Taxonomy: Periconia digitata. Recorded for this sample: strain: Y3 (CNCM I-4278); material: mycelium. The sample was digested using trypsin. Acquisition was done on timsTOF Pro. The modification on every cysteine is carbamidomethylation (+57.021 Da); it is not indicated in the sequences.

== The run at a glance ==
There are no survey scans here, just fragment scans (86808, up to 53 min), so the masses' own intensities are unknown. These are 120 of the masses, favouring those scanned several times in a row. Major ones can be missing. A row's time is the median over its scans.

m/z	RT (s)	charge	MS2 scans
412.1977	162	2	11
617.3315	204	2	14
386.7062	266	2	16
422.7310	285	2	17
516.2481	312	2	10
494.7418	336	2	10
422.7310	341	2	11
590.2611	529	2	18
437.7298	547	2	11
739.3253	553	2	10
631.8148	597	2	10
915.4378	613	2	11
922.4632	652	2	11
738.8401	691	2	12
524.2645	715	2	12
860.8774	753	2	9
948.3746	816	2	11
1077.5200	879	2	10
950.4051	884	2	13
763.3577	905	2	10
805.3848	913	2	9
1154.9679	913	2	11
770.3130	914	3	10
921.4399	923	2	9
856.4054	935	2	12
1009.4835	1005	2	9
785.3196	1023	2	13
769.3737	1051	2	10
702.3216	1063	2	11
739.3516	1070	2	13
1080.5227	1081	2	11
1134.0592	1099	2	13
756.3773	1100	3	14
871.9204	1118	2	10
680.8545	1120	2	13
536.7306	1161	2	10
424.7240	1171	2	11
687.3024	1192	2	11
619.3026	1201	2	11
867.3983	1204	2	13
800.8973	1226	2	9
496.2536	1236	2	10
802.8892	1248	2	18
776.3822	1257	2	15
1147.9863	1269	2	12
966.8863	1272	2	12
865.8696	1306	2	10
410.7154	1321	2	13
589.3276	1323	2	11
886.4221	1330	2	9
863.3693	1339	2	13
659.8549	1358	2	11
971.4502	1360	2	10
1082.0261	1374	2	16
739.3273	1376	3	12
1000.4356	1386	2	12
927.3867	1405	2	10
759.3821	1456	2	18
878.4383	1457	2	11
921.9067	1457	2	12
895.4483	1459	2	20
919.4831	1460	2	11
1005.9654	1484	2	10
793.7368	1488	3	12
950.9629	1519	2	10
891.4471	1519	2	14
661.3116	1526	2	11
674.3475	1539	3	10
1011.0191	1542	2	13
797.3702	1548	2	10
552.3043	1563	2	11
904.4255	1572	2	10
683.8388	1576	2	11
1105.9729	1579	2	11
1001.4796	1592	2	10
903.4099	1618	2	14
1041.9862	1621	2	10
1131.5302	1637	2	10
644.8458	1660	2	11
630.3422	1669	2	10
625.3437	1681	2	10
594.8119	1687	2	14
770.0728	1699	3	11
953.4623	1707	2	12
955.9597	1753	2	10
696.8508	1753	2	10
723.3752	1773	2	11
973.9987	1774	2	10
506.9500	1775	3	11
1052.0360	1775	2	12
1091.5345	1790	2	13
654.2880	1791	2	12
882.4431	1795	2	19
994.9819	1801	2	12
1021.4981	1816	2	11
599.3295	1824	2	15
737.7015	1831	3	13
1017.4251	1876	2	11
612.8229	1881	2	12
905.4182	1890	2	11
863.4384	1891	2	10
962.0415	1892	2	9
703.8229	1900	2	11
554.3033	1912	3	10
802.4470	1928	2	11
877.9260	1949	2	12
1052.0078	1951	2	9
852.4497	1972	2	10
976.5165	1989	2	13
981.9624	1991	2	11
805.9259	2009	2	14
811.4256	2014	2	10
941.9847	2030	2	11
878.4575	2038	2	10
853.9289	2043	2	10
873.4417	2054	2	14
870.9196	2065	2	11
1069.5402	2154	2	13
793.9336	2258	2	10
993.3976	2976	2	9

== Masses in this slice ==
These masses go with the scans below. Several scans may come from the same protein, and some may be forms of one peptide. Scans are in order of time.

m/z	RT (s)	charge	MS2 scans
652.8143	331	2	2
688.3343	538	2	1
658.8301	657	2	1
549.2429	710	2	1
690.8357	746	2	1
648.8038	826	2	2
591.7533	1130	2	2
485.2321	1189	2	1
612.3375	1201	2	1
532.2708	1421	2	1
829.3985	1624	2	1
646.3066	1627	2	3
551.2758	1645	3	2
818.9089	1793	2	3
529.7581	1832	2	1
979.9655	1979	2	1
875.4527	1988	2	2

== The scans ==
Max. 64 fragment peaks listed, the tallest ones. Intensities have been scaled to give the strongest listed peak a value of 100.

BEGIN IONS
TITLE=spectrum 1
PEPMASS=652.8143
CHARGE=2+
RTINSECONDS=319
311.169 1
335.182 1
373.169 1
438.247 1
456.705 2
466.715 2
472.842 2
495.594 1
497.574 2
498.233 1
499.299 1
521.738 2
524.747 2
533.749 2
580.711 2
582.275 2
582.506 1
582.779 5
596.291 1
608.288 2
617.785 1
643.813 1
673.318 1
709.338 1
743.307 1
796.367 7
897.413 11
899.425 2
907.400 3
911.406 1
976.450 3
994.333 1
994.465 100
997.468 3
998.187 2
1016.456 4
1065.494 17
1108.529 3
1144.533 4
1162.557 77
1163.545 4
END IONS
Assigned peaks: 608.288 -> y6 | 709.338 -> y7 +T | 796.367 -> y8 +S | 897.413 -> y9 +T | 994.465 -> y10 +P | 1065.494 -> y11 +A | 1162.557 -> y12 +P | 311.169 -> b4 | 976.450 -> y10-H2O | 524.747 -> y11-NH3²⁺ | 643.813 -> prec-H2O²⁺
Sequences that fit:
* AAPAPTSTTGDTSK, probability 99%
Source protein: Poly(A)+ RNA export protein (PDIGIT_LOCUS11850, A0A9W4UM52)

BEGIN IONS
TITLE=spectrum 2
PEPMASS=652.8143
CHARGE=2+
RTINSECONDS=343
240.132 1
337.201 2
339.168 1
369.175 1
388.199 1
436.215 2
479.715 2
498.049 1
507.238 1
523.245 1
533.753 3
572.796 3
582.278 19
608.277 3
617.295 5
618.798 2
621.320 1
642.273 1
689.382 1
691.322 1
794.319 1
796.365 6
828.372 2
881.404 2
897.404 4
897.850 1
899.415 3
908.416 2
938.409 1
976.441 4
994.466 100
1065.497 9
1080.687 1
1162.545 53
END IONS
Same precursor as scan 1 and at about the same time. The peaks in common include that scan's y6, y8, y9, y10, y11 and y12.
Assigned peaks: 507.238 -> y5 | 608.277 -> y6 +T | 796.365 -> y8 +ST | 897.404 -> y9 +T | 994.466 -> y10 +P | 1065.497 -> y11 +A | 1162.545 -> y12 +P | 617.295 -> y13²⁺ +A | 240.132 -> b3 +AAP | 691.322 -> y7-H2O | 976.441 -> y10-H2O
Sequences that fit:
* AAPAPTSTTGDTSK, probability 99%
Source protein: Poly(A)+ RNA export protein (PDIGIT_LOCUS11850, A0A9W4UM52)

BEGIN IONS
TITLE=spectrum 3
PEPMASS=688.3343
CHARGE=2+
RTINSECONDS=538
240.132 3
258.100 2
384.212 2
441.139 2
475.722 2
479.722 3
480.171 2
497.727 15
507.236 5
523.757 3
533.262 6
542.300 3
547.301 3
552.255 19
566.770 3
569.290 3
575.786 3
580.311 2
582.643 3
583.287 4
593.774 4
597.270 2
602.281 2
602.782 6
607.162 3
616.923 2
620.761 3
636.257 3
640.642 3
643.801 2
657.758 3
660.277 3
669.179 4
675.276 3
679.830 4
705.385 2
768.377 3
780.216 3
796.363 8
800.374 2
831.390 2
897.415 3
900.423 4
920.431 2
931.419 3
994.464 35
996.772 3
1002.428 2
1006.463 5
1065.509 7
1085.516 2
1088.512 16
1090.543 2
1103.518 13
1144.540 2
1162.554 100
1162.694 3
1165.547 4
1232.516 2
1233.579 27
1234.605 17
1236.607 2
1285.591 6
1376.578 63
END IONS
Compared with scan 1, the neutral mass is about 71.04 Da heavier. Shared peaks include that scan's y8, y9, y10, y11 and y12.
Assigned peaks: 507.236 -> y5 | 796.363 -> y8 +STT | 897.415 -> y9 +T | 994.464 -> y10 +P | 1065.509 -> y11 +A | 533.262 -> y11²⁺ | 1162.554 -> y12 +P | 1233.579 -> y13 +A | 580.311 -> b7 | 768.377 -> b9 +ST | 1144.540 -> y12-H2O | 679.830 -> prec-NH3²⁺ | 240.132 -> AAP internal
Sequences that fit:
* AAAPAPTSTTGDTSK, probability 99%
Source protein: Poly(A)+ RNA export protein (PDIGIT_LOCUS11850, A0A9W4UM52)

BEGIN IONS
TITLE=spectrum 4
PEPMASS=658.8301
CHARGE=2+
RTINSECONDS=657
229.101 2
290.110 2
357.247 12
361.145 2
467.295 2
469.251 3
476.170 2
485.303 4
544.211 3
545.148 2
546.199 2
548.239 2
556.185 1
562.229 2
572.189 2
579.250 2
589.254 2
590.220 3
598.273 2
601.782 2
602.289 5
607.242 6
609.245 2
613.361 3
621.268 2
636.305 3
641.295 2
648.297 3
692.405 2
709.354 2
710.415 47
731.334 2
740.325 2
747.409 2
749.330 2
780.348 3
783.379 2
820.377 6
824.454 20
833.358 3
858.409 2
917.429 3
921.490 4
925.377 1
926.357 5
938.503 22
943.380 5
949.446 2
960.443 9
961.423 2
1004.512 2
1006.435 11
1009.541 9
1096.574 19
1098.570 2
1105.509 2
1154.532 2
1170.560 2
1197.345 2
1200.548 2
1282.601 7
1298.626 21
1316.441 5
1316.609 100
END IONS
Assigned peaks: 357.247 -> y3 +PIK | 485.303 -> y4 +Q | 613.361 -> y5 +Q | 710.415 -> y6 +P | 824.454 -> y7 +N | 938.503 -> y8 +N | 1009.541 -> y9 +A | 1096.574 -> y10 +S | 607.242 -> b6 | 1170.560 -> b11 | 467.295 -> y4-H2O | 921.490 -> y8-NH3 | 290.110 -> b3-H2O | 361.145 -> b4-H2O | 476.170 -> b5-NH3 | 590.220 -> b6-NH3 | 943.380 -> b9-NH3 | 579.250 -> a6
Sequences that fit:
* GYSANNPQQPIK, probability 99%
Source protein: Poly(A)+ RNA export protein (PDIGIT_LOCUS11850, A0A9W4UM52)

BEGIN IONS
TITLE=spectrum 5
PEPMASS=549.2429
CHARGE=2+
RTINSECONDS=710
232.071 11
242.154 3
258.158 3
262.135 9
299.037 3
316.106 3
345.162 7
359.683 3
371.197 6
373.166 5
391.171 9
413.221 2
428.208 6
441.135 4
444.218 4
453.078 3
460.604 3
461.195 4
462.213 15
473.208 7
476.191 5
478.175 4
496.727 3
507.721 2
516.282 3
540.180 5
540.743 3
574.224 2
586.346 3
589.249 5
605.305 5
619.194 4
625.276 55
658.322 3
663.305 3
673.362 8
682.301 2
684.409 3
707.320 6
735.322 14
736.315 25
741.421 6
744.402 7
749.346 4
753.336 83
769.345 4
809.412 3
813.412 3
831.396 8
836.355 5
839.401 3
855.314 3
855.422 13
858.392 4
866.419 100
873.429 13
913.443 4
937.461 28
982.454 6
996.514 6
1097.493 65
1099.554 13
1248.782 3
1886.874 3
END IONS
Assigned peaks: 262.135 -> y2 +DK | 462.213 -> y4 +AE | 625.276 -> y5 +Y | 753.336 -> y6 +Q | 866.419 -> y7 +I | 937.461 -> y8 +A | 232.071 -> b2 +CA | 345.162 -> b3 +I | 473.208 -> b4 +Q | 707.320 -> b6 +YA | 836.355 -> b7 +E | 373.166 -> y3-H2O | 735.322 -> y6-H2O | 736.315 -> y6-NH3 | 540.743 -> prec-NH3²⁺
Sequences that fit:
* CAIQYAEDK, probability 99%
Source protein: Poly(A)+ RNA export protein (PDIGIT_LOCUS11850, A0A9W4UM52)

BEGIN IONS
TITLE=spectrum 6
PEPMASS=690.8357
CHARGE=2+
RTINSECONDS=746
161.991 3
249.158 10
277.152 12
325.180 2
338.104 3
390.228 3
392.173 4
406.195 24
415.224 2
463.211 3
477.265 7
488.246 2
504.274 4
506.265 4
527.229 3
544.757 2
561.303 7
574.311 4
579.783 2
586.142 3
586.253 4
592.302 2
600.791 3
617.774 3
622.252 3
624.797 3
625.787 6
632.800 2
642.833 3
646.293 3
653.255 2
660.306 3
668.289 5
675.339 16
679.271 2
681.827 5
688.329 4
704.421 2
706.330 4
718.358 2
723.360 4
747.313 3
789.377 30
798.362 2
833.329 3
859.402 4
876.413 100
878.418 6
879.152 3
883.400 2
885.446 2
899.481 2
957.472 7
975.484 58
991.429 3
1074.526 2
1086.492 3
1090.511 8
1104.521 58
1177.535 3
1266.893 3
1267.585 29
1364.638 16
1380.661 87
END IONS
Assigned peaks: 390.228 -> y4 | 504.274 -> y5 +N | 561.303 -> y6 +G | 675.339 -> y7 +N | 789.377 -> y8 +N | 876.413 -> y9 +S | 975.484 -> y10 +V | 488.246 -> y10²⁺ | 1104.521 -> y11 +E | 1267.585 -> y12 +Y | 277.152 -> b2 +IY | 406.195 -> b3 +E | 592.302 -> b5 +VS | 706.330 -> b6 +N | 991.429 -> b9 +NGN | 1090.511 -> b10 +V | 1177.535 -> b11 +S | 957.472 -> y10-H2O | 1086.492 -> y11-H2O | 625.787 -> y12-NH3²⁺ | 688.329 -> b6-H2O | 859.402 -> b8-H2O | 249.158 -> a2 | 681.827 -> prec-H2O²⁺ | 1380.661 -> prec
Sequences that fit:
* IYEVSNNGNVSGK, probability 99%
Source protein: Poly(A)+ RNA export protein (PDIGIT_LOCUS11850, A0A9W4UM52)

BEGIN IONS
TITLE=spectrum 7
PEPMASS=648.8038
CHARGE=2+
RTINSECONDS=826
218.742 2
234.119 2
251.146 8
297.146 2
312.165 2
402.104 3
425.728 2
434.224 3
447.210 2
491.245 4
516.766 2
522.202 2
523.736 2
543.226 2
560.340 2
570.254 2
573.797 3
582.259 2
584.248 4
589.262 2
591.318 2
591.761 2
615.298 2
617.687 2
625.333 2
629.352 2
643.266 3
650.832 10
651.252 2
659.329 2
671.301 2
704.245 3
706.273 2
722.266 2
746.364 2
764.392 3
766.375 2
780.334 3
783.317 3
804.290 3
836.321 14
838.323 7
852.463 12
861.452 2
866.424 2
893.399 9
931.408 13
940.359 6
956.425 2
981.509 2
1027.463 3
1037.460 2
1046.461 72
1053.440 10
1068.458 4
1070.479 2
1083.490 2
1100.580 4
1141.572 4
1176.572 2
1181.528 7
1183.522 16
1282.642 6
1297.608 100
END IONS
Assigned peaks: 836.321 -> y7 | 1046.461 -> y9 +PI | 523.736 -> y9²⁺ | 1183.522 -> y10 +H | 251.146 -> b2 +LH | 893.399 -> b8 | 447.210 -> b8²⁺ | 1053.440 -> b9 +C | 1181.528 -> b10 +K | 931.408 -> y8-H2O | 746.364 -> b7-H2O | 582.259 -> b10-H2O²⁺
Sequences that fit:
* LHPIMGDECKP, probability 99%
Source protein: Poly(A)+ RNA export protein (PDIGIT_LOCUS11850, A0A9W4UM52)

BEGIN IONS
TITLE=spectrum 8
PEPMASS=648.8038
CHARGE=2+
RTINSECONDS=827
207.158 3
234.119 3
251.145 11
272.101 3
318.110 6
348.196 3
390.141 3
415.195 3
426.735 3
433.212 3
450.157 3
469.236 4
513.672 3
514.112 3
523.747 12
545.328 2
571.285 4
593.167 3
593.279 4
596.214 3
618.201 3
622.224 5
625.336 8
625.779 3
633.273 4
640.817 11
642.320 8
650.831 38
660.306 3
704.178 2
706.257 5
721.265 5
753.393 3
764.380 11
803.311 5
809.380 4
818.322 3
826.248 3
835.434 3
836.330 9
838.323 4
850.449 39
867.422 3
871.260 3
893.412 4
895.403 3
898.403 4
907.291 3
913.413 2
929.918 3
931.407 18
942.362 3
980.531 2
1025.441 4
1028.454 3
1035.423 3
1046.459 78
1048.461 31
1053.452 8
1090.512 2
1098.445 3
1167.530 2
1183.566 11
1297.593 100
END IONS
Same precursor as scan 7 and at about the same time. The peaks in common include scan 7's b8, b9, y7 and y9.
Assigned peaks: 836.330 -> y7 | 1046.459 -> y9 +PI | 764.380 -> b7 | 893.412 -> b8 +E | 1053.452 -> b9 +C | 818.322 -> y7-H2O | 931.407 -> y8-H2O | 1028.454 -> y9-H2O
Sequences that fit:
* LHPIMGDECKP, probability 99%
Source protein: Poly(A)+ RNA export protein (PDIGIT_LOCUS11850, A0A9W4UM52)

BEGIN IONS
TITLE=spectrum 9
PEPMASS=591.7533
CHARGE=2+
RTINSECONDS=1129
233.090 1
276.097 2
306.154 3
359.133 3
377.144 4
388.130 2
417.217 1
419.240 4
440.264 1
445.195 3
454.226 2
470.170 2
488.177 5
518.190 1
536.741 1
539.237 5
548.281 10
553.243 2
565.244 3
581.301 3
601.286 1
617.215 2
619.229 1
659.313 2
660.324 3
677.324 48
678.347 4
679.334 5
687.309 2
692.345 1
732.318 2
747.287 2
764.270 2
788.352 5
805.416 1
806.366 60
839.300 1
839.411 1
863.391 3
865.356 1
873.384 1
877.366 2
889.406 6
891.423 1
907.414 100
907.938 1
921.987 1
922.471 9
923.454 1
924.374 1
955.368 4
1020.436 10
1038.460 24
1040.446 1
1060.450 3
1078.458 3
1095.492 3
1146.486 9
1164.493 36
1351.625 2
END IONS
Assigned peaks: 306.154 -> y2 +MR | 419.240 -> y3 +L | 548.281 -> y4 +E | 677.324 -> y5 +E | 806.366 -> y6 +E | 907.414 -> y7 +T | 1038.460 -> y8 +M | 1095.492 -> y9 +G | 276.097 -> b3 +SGM | 377.144 -> b4 +T | 764.270 -> b7 +EEE | 877.366 -> b8 +L | 659.313 -> y5-H2O | 788.352 -> y6-H2O | 889.406 -> y7-H2O | 1020.436 -> y8-H2O | 1078.458 -> y9-NH3 | 539.237 -> y9-H2O²⁺ | 359.133 -> b4-H2O | 488.177 -> b5-H2O | 617.215 -> b6-H2O | 388.130 -> EEE internal
Sequences that fit:
* SGMTEEELMR, probability 99%
Source protein: NCT transcriptional regulatory complex subunit B (PDIGIT_LOCUS13743, A0A9W4XR45)

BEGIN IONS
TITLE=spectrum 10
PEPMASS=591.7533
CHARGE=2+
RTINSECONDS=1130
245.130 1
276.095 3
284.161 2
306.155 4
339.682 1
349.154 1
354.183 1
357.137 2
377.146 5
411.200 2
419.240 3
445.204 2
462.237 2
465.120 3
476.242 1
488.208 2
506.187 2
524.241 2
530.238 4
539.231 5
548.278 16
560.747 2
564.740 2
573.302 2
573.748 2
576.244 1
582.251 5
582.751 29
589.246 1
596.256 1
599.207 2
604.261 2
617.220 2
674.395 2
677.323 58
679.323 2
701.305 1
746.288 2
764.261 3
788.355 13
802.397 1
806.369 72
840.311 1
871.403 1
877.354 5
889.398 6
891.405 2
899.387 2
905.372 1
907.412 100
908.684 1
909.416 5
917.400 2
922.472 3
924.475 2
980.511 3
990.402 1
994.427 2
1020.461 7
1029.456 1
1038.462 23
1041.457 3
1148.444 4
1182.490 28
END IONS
Same precursor as scan 9 and at about the same time. The peaks in common include that scan's b4, b8, y2, y3, y4, y5, y6 and y7.
Assigned peaks: 306.155 -> y2 +MR | 419.240 -> y3 +L | 548.278 -> y4 +E | 677.323 -> y5 +E | 806.369 -> y6 +E | 907.412 -> y7 +T | 377.146 -> b4 | 506.187 -> b5 +E | 877.354 -> b8 +EEL | 788.355 -> y6-H2O | 889.398 -> y7-H2O | 445.204 -> y7-H2O²⁺ | 539.231 -> y9-H2O²⁺ | 617.220 -> b6-H2O | 349.154 -> a4 | 582.751 -> prec-H2O²⁺ | 245.130 -> LM internal
Sequences that fit:
* SGMTEEELMR, probability 99%
Source protein: NCT transcriptional regulatory complex subunit B (PDIGIT_LOCUS13743, A0A9W4XR45)

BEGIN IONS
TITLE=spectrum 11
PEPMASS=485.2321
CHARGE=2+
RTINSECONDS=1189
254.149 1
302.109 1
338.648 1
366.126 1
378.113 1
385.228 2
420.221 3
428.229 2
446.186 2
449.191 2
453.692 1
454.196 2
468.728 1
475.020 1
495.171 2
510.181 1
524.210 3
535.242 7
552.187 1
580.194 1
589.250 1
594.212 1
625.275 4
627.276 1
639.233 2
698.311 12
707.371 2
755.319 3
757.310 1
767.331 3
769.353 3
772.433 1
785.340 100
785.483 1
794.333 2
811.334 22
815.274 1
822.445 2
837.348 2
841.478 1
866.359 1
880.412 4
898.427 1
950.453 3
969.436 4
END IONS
Assigned peaks: 420.221 -> y3 +WSK | 535.242 -> y4 +D | 698.311 -> y5 +Y | 785.340 -> y6 +S | 898.427 -> y7 +I | 767.331 -> y6-H2O | 880.412 -> y7-H2O | 254.149 -> b3-H2O | 302.109 -> DW internal | 366.126 -> SYD internal
Sequences that fit:
* AISYDWSK, probability 99%
Source protein: Poly(A)+ RNA export protein (PDIGIT_LOCUS11850, A0A9W4UM52)

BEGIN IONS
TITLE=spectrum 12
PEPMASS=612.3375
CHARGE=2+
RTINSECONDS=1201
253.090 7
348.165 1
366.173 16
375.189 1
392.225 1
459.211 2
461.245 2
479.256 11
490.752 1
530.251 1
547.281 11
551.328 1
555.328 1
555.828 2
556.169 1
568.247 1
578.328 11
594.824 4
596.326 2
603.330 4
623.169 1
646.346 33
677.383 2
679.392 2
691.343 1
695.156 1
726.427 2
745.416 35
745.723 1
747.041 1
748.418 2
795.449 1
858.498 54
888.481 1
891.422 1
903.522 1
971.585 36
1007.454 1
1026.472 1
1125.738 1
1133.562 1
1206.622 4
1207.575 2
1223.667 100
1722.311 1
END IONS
Assigned peaks: 375.189 -> y3 +AER | 547.281 -> y5 +AT | 646.346 -> y6 +V | 745.416 -> y7 +V | 858.498 -> y8 +L | 971.585 -> y9 +L | 253.090 -> b2 +DH | 366.173 -> b3 +L | 479.256 -> b4 +L | 578.328 -> b5 +V | 677.383 -> b6 +V | 748.418 -> b7 +A | 459.211 -> y4-NH3 | 530.251 -> y5-NH3 | 348.165 -> b3-H2O | 461.245 -> b4-H2O | 603.330 -> prec-H2O²⁺ | 1223.667 -> prec
Sequences that fit:
* DHLLVVATAER, probability 99%
Source protein: Poly(A)+ RNA export protein (PDIGIT_LOCUS11850, A0A9W4UM52)

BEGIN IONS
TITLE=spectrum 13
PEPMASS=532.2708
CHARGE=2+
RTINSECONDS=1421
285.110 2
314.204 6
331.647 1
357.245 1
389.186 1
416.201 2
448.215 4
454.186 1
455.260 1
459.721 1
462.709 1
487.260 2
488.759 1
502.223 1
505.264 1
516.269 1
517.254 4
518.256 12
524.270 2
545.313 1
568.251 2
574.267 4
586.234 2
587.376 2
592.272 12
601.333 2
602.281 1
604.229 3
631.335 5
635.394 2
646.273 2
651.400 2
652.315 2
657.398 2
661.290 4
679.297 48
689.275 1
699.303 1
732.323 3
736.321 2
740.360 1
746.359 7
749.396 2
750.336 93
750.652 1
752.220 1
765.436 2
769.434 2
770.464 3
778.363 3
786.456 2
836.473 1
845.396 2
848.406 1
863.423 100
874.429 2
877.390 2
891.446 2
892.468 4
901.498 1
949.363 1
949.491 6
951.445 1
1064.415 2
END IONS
Assigned peaks: 448.215 -> y3 +WDK | 592.272 -> y5 +GS | 679.297 -> y6 +S | 750.336 -> y7 +A | 863.423 -> y8 +L | 488.759 -> y9²⁺ +L | 314.204 -> b3 +SLL | 574.267 -> y5-H2O | 661.290 -> y6-H2O | 331.647 -> y6-NH3²⁺ | 732.323 -> y7-H2O | 845.396 -> y8-H2O
Sequences that fit:
* SLLASGSWDK, probability 99%
Source protein: Poly(A)+ RNA export protein (PDIGIT_LOCUS11850, A0A9W4UM52)

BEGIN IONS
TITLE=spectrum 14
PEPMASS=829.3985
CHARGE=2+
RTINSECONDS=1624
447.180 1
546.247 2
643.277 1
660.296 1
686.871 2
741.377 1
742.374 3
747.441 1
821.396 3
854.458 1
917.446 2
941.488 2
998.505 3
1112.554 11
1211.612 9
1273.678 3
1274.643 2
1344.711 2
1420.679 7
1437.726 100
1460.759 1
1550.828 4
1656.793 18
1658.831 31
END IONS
Assigned peaks: 741.377 -> y7 | 854.458 -> y8 +I | 941.488 -> y9 +S | 998.505 -> y10 +G | 1112.554 -> y11 +N | 1211.612 -> y12 +V | 1437.726 -> y14 +PE | 447.180 -> b4 | 546.247 -> b5 +V | 660.296 -> b6 +N | 917.446 -> b9 +GSI | 1420.679 -> y14-NH3 | 643.277 -> b6-NH3
Sequences that fit:
* GYPEVNGSITATSFSK, probability 90%
Source protein: Poly(A)+ RNA export protein (PDIGIT_LOCUS11850, A0A9W4UM52)

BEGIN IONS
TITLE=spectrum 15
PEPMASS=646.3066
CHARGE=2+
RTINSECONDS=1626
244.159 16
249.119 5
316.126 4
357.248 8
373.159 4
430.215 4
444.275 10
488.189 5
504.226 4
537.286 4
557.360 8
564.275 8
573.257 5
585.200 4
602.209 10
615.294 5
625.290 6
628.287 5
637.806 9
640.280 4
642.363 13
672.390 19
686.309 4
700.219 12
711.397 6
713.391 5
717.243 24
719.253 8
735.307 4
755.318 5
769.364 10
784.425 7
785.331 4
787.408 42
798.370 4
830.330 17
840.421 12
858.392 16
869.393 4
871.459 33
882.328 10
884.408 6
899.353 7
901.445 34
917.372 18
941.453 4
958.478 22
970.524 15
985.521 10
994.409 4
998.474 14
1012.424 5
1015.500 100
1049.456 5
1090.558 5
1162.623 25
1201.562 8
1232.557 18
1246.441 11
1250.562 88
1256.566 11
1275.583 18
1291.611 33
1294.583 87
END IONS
Assigned peaks: 244.159 -> y2 +PK | 357.248 -> y3 +L | 444.275 -> y4 +S | 557.360 -> y5 +L | 672.390 -> y6 +D | 787.408 -> y7 +D | 901.445 -> y8 +N | 958.478 -> y9 +G | 1015.500 -> y10 +G | 941.453 -> y9-NH3 | 998.474 -> y10-NH3 | 316.126 -> b3-H2O | 602.209 -> b6-H2O | 717.243 -> b7-H2O | 830.330 -> b8-H2O | 917.372 -> b9-H2O | 249.119 -> a2 | 637.806 -> prec-NH3²⁺ | 1291.611 -> prec
Sequences that fit:
* EFGGNDDLSLPK, probability 99%
Source protein: NCT transcriptional regulatory complex subunit B (PDIGIT_LOCUS13743, A0A9W4XR45)

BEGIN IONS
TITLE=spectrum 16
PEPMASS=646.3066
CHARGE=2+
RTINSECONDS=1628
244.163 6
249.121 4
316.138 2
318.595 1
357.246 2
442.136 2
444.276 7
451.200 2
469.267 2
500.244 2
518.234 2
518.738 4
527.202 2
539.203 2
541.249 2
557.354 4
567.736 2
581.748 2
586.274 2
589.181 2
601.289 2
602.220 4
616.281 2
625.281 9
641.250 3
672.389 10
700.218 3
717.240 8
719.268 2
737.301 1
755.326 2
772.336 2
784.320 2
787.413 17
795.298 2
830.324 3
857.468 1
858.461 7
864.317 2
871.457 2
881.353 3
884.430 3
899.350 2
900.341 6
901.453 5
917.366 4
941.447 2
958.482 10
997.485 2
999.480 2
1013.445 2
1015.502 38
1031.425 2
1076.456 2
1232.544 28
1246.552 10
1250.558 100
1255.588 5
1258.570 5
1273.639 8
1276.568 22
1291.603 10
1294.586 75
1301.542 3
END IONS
Same precursor as scan 15 and at about the same time. The peaks in common include scan 15's y3, y4, y5, y6, y7, y8, y9 and y10.
Assigned peaks: 244.163 -> y2 +PK | 357.246 -> y3 +L | 444.276 -> y4 +S | 557.354 -> y5 +L | 672.389 -> y6 +D | 787.413 -> y7 +D | 901.453 -> y8 +N | 958.482 -> y9 +G | 1015.502 -> y10 +G | 884.430 -> y8-NH3 | 941.447 -> y9-NH3 | 997.485 -> y10-H2O | 602.220 -> b6-H2O | 717.240 -> b7-H2O | 830.324 -> b8-H2O | 917.366 -> b9-H2O | 1031.425 -> b10-NH3 | 249.121 -> a2 | 1291.603 -> prec
Sequences that fit:
* EFGGNDDLSLPK, probability 99%
Source protein: NCT transcriptional regulatory complex subunit B (PDIGIT_LOCUS13743, A0A9W4XR45)

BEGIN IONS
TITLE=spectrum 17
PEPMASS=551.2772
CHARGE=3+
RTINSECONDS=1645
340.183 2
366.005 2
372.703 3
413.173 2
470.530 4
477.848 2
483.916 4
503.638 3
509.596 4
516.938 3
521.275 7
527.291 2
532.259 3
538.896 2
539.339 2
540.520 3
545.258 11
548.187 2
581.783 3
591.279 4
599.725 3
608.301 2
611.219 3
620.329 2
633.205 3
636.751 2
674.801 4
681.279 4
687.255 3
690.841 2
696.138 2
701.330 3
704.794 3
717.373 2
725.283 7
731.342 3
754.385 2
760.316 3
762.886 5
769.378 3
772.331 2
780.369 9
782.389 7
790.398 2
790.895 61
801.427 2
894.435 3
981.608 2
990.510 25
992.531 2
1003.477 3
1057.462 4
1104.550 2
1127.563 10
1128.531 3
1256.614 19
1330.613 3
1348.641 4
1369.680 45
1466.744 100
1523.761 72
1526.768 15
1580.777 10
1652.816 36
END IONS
Assigned peaks: 521.275 -> y4 | 620.329 -> y5 +V | 780.369 -> y6 +C | 990.510 -> y8 +PL | 1127.563 -> y9 +H | 1256.614 -> y10 +E | 1369.680 -> y11 +L | 1466.744 -> y12 +P | 1523.761 -> y13 +G | 1580.777 -> y14 +G | 790.895 -> y14²⁺ | 782.389 -> y14-NH3²⁺ | 340.183 -> PLE internal
Sequences that fit:
* AGGPLEHPLCVTWSK, probability 99%
Source protein: Poly(A)+ RNA export protein (PDIGIT_LOCUS11850, A0A9W4UM52)

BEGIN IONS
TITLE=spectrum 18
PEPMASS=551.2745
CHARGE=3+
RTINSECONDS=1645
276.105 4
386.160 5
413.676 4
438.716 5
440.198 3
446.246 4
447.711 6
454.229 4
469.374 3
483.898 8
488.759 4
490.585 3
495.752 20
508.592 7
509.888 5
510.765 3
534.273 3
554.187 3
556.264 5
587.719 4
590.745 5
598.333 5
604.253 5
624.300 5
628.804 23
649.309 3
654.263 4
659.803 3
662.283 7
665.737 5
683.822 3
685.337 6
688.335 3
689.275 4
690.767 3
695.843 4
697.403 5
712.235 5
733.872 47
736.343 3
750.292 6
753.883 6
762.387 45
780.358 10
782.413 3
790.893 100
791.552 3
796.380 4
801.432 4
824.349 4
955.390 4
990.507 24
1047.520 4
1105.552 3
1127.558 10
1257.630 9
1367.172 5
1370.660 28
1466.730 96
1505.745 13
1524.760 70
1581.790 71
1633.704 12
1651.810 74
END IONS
Same precursor as scan 17 and at about the same time. The peaks in common include scan 17's y6, y8, y9, y12 and y14²⁺.
Assigned peaks: 780.358 -> y6 | 990.507 -> y8 +PL | 495.752 -> y8²⁺ | 1127.558 -> y9 +H | 628.804 -> y10²⁺ +E | 685.337 -> y11²⁺ +L | 1466.730 -> y12 +P | 733.872 -> y12²⁺ | 762.387 -> y13²⁺ +G | 508.592 -> y13³⁺ | 790.893 -> y14²⁺ +G | 1505.745 -> b14 | 438.716 -> y7-NH3²⁺ | 753.883 -> y13-NH3²⁺ | 1651.810 -> prec
Sequences that fit:
* AGGPLEHPLCVTWSK, probability 99%
Source protein: Poly(A)+ RNA export protein (PDIGIT_LOCUS11850, A0A9W4UM52)

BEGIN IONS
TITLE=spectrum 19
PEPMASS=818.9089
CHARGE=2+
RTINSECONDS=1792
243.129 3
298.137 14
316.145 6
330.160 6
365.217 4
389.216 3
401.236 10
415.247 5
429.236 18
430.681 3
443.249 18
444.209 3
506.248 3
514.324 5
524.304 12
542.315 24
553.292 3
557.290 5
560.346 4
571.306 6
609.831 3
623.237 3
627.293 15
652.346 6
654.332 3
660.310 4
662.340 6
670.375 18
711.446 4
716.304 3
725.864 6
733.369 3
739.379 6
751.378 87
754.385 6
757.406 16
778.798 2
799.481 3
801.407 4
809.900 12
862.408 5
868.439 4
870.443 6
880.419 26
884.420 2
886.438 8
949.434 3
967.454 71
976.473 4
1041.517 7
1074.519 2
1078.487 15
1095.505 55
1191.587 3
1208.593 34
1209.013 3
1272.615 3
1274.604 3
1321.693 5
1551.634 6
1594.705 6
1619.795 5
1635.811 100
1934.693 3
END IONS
Assigned peaks: 365.217 -> y3 +FAK | 654.332 -> y6 +GMT | 751.378 -> y7 +P | 880.419 -> y8 +E | 967.454 -> y9 +S | 1095.505 -> y10 +Q | 1208.593 -> y11 +L | 1321.693 -> y12 +I | 725.864 -> y13²⁺ +E | 316.145 -> b3 +VSE | 429.236 -> b4 +I | 542.315 -> b5 +L | 670.375 -> b6 +Q | 757.406 -> b7 +S | 886.438 -> b8 +E | 1272.615 -> b12 | 733.369 -> y7-H2O | 862.408 -> y8-H2O | 949.434 -> y9-H2O | 1078.487 -> y10-NH3 | 652.346 -> y12-H2O²⁺ | 298.137 -> b3-H2O | 524.304 -> b5-H2O | 868.439 -> b8-H2O | 401.236 -> a4 | 514.324 -> a5 | 809.900 -> prec-H2O²⁺ | 443.249 -> SEIL internal
Sequences that fit:
* VSEILQSEPGMTFAK, probability 99%
Source protein: NCT transcriptional regulatory complex subunit B (PDIGIT_LOCUS13743, A0A9W4XR45)

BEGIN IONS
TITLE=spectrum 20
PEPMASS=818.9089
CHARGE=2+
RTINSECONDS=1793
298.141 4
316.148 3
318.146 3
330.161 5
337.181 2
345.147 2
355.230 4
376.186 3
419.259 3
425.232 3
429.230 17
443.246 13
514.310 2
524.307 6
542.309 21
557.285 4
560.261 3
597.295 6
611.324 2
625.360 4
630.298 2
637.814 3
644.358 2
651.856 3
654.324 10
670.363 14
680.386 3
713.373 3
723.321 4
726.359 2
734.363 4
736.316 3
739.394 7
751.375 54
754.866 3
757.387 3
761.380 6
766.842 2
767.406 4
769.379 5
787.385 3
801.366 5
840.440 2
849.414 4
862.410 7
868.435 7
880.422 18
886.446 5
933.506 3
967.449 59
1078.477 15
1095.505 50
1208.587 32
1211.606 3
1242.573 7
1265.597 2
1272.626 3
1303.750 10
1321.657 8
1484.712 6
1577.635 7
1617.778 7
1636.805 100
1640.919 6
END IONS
The same precursor as scan 19 and at about the same time. The peaks in common include scan 19's b6, b8, y6, y7, y8, y9, y10 and y11.
Assigned peaks: 597.295 -> y5 | 654.324 -> y6 +G | 751.375 -> y7 +P | 376.186 -> y7²⁺ | 880.422 -> y8 +E | 967.449 -> y9 +S | 1095.505 -> y10 +Q | 1208.587 -> y11 +L | 1321.657 -> y12 +I | 769.379 -> y14²⁺ +SE | 316.148 -> b3 +VSE | 429.230 -> b4 +I | 542.309 -> b5 +L | 670.363 -> b6 +Q | 886.446 -> b8 +SE | 862.410 -> y8-H2O | 1078.477 -> y10-NH3 | 298.141 -> b3-H2O | 524.307 -> b5-H2O | 739.394 -> b7-H2O | 868.435 -> b8-H2O | 1636.805 -> prec | 330.161 -> SEI internal | 355.230 -> ILQ internal | 443.246 -> SEIL internal
Sequences that fit:
* VSEILQSEPGMTFAK, probability 99%
Source protein: NCT transcriptional regulatory complex subunit B (PDIGIT_LOCUS13743, A0A9W4XR45)

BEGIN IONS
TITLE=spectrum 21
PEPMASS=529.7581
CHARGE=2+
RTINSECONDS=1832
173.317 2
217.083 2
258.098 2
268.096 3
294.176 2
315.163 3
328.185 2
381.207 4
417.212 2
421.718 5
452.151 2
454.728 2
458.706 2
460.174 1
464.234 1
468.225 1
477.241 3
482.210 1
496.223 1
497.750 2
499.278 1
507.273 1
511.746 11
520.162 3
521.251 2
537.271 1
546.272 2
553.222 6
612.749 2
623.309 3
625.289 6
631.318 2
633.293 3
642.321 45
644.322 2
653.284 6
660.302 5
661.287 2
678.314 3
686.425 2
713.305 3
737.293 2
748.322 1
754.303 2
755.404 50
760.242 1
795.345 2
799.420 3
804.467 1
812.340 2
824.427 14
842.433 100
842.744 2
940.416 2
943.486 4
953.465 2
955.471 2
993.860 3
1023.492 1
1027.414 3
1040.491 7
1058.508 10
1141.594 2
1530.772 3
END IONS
Assigned peaks: 294.176 -> y2 +FK | 381.207 -> y3 +S | 642.321 -> y5 +NF | 755.404 -> y6 +L | 842.433 -> y7 +S | 421.718 -> y7²⁺ | 943.486 -> y8 +T | 217.083 -> b2 +DT | 678.314 -> b6 | 625.289 -> y5-NH3 | 824.427 -> y7-H2O | 660.302 -> b6-H2O | 661.287 -> b6-NH3 | 748.322 -> b7-NH3 | 521.251 -> prec-NH3²⁺ | 1058.508 -> prec | 315.163 -> SLN internal
Sequences that fit:
* DTSLNFSFK, probability 99%
Source protein: Poly(A)+ RNA export protein (PDIGIT_LOCUS11850, A0A9W4UM52)

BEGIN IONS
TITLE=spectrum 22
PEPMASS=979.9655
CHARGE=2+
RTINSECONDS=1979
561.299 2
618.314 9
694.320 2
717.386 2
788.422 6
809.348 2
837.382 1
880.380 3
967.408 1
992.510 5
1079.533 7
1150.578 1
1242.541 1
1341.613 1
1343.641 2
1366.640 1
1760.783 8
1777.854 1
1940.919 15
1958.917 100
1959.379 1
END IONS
Assigned peaks: 561.299 -> y5 | 618.314 -> y6 +G | 717.386 -> y7 +V | 788.422 -> y8 +A | 992.510 -> y10 +GF | 1079.533 -> y11 +S | 1150.578 -> y12 +A | 1366.640 -> y14 +TD | 837.382 -> y16²⁺ +CF | 1760.783 -> y17 +S | 694.320 -> b6 | 809.348 -> b7 +D | 880.380 -> b8 +A | 967.408 -> b9 +S | 1242.541 -> b12 +GFA | 1341.613 -> b13 +V | 1958.917 -> prec
Sequences that fit:
* VVSCFTDASGFAVGSIEGR, probability 99%
Source protein: Poly(A)+ RNA export protein (PDIGIT_LOCUS11850, A0A9W4UM52)

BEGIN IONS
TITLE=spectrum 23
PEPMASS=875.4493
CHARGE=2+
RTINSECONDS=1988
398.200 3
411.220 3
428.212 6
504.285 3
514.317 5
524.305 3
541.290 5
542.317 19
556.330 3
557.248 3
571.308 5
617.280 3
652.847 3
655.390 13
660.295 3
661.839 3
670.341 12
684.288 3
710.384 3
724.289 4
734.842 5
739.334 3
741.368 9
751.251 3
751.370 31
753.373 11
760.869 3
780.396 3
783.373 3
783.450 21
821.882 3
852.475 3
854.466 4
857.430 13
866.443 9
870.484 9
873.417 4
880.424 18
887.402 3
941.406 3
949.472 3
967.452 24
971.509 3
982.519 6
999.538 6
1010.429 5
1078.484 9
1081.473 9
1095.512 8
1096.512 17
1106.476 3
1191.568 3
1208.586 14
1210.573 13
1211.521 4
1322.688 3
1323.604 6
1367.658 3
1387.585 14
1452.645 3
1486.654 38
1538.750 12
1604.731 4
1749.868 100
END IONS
Relative to scan 19, the neutral mass is about 113.08 Da heavier. The peaks in common include that scan's y7, y8, y9, y10 and y11. Shifted by that mass: that scan's b4 to 542.317 (b5 here), b5 to 655.390 (b6 here), b6 to 783.450 (b7 here), b7 to 870.484 (b8 here), b8 to 999.538 (b9 here).
Assigned peaks: 751.370 -> y7 | 880.424 -> y8 +E | 967.452 -> y9 +S | 1095.512 -> y10 +Q | 1208.586 -> y11 +L | 542.317 -> b5 | 655.390 -> b6 +L | 783.450 -> b7 +Q | 870.484 -> b8 +S | 999.538 -> b9 +E | 1078.484 -> y10-NH3 | 1191.568 -> y11-NH3 | 760.869 -> y14-NH3²⁺ | 411.220 -> b4-H2O | 524.305 -> b5-H2O | 852.475 -> b8-H2O | 982.519 -> b9-NH3 | 1367.658 -> b13-H2O | 514.317 -> a5 | 866.443 -> prec-H2O²⁺
Sequences that fit:
* IVSEILQSEPGMTFAK, probability 90%
Source protein: NCT transcriptional regulatory complex subunit B (PDIGIT_LOCUS13743, A0A9W4XR45)

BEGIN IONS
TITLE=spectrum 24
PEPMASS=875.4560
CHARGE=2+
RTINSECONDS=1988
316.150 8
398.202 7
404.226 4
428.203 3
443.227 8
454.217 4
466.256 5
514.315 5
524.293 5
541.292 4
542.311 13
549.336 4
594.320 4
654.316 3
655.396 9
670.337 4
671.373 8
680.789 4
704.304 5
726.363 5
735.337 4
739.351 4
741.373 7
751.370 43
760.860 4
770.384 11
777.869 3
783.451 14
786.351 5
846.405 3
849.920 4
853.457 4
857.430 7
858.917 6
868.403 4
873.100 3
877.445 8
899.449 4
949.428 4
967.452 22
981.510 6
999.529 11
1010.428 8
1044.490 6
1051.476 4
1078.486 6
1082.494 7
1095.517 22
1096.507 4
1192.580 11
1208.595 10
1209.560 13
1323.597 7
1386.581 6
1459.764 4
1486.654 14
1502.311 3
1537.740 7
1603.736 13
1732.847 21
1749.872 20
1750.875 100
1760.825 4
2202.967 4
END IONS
The same precursor as scan 23 and at about the same time. Recurring here: that scan's b5, b6, b7, b9, y7, y9, y10 and y11.
Assigned peaks: 466.256 -> y4 | 654.316 -> y6 +GM | 751.370 -> y7 +P | 967.452 -> y9 +SE | 1095.517 -> y10 +Q | 1208.595 -> y11 +L | 1537.740 -> y14 +SEI | 542.311 -> b5 | 655.396 -> b6 +L | 783.451 -> b7 +Q | 999.529 -> b9 +SE | 949.428 -> y9-H2O | 1078.486 -> y10-NH3 | 760.860 -> y14-NH3²⁺ | 524.293 -> b5-H2O | 853.457 -> b8-NH3 | 981.510 -> b9-H2O | 514.315 -> a5
Sequences that fit:
* IVSEILQSEPGMTFAK, probability 90%
Source protein: NCT transcriptional regulatory complex subunit B (PDIGIT_LOCUS13743, A0A9W4XR45)

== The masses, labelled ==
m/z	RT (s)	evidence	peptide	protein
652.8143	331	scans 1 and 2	AAPAPTSTTGDTSK	Poly(A)+ RNA export protein (A0A9W4UM52)
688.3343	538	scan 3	AAAPAPTSTTGDTSK	Poly(A)+ RNA export protein (A0A9W4UM52)
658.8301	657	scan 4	GYSANNPQQPIK	Poly(A)+ RNA export protein (A0A9W4UM52)
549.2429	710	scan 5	CAIQYAEDK	Poly(A)+ RNA export protein (A0A9W4UM52)
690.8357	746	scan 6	IYEVSNNGNVSGK	Poly(A)+ RNA export protein (A0A9W4UM52)
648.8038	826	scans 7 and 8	LHPIMGDECKP	Poly(A)+ RNA export protein (A0A9W4UM52)
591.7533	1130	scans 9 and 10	SGMTEEELMR	NCT transcriptional regulatory complex subunit B (A0A9W4XR45)
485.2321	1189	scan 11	AISYDWSK	Poly(A)+ RNA export protein (A0A9W4UM52)
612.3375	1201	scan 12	DHLLVVATAER	Poly(A)+ RNA export protein (A0A9W4UM52)
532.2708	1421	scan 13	SLLASGSWDK	Poly(A)+ RNA export protein (A0A9W4UM52)
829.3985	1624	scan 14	GYPEVNGSITATSFSK	Poly(A)+ RNA export protein (A0A9W4UM52)
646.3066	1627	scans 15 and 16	EFGGNDDLSLPK	NCT transcriptional regulatory complex subunit B (A0A9W4XR45)
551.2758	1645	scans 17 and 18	AGGPLEHPLCVTWSK	Poly(A)+ RNA export protein (A0A9W4UM52)
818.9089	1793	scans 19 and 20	VSEILQSEPGMTFAK	NCT transcriptional regulatory complex subunit B (A0A9W4XR45)
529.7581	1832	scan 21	DTSLNFSFK	Poly(A)+ RNA export protein (A0A9W4UM52)
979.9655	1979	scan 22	VVSCFTDASGFAVGSIEGR	Poly(A)+ RNA export protein (A0A9W4UM52)
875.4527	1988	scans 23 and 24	IVSEILQSEPGMTFAK	NCT transcriptional regulatory complex subunit B (A0A9W4XR45)

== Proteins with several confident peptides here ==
- Scans 1, 2, 3, 4, 5, 6, 7, 8, 11, 12, 13, 14, 17, 18, 21 and 22: 13 peptides of Poly(A)+ RNA export protein (PDIGIT_LOCUS11850, A0A9W4UM52). These scans cover residues 8-22, 59-71, 80-94, 147-156, 186-196, 223-259, 311-326, 334-353 and 356-366 of its 373 residues.
- Scans 9, 10, 15, 16, 19, 20, 23 and 24: 4 peptides of NCT transcriptional regulatory complex subunit B (PDIGIT_LOCUS13743, A0A9W4XR45). These scans cover residues 5-16, 22-37 and 115-124 of its 143 residues.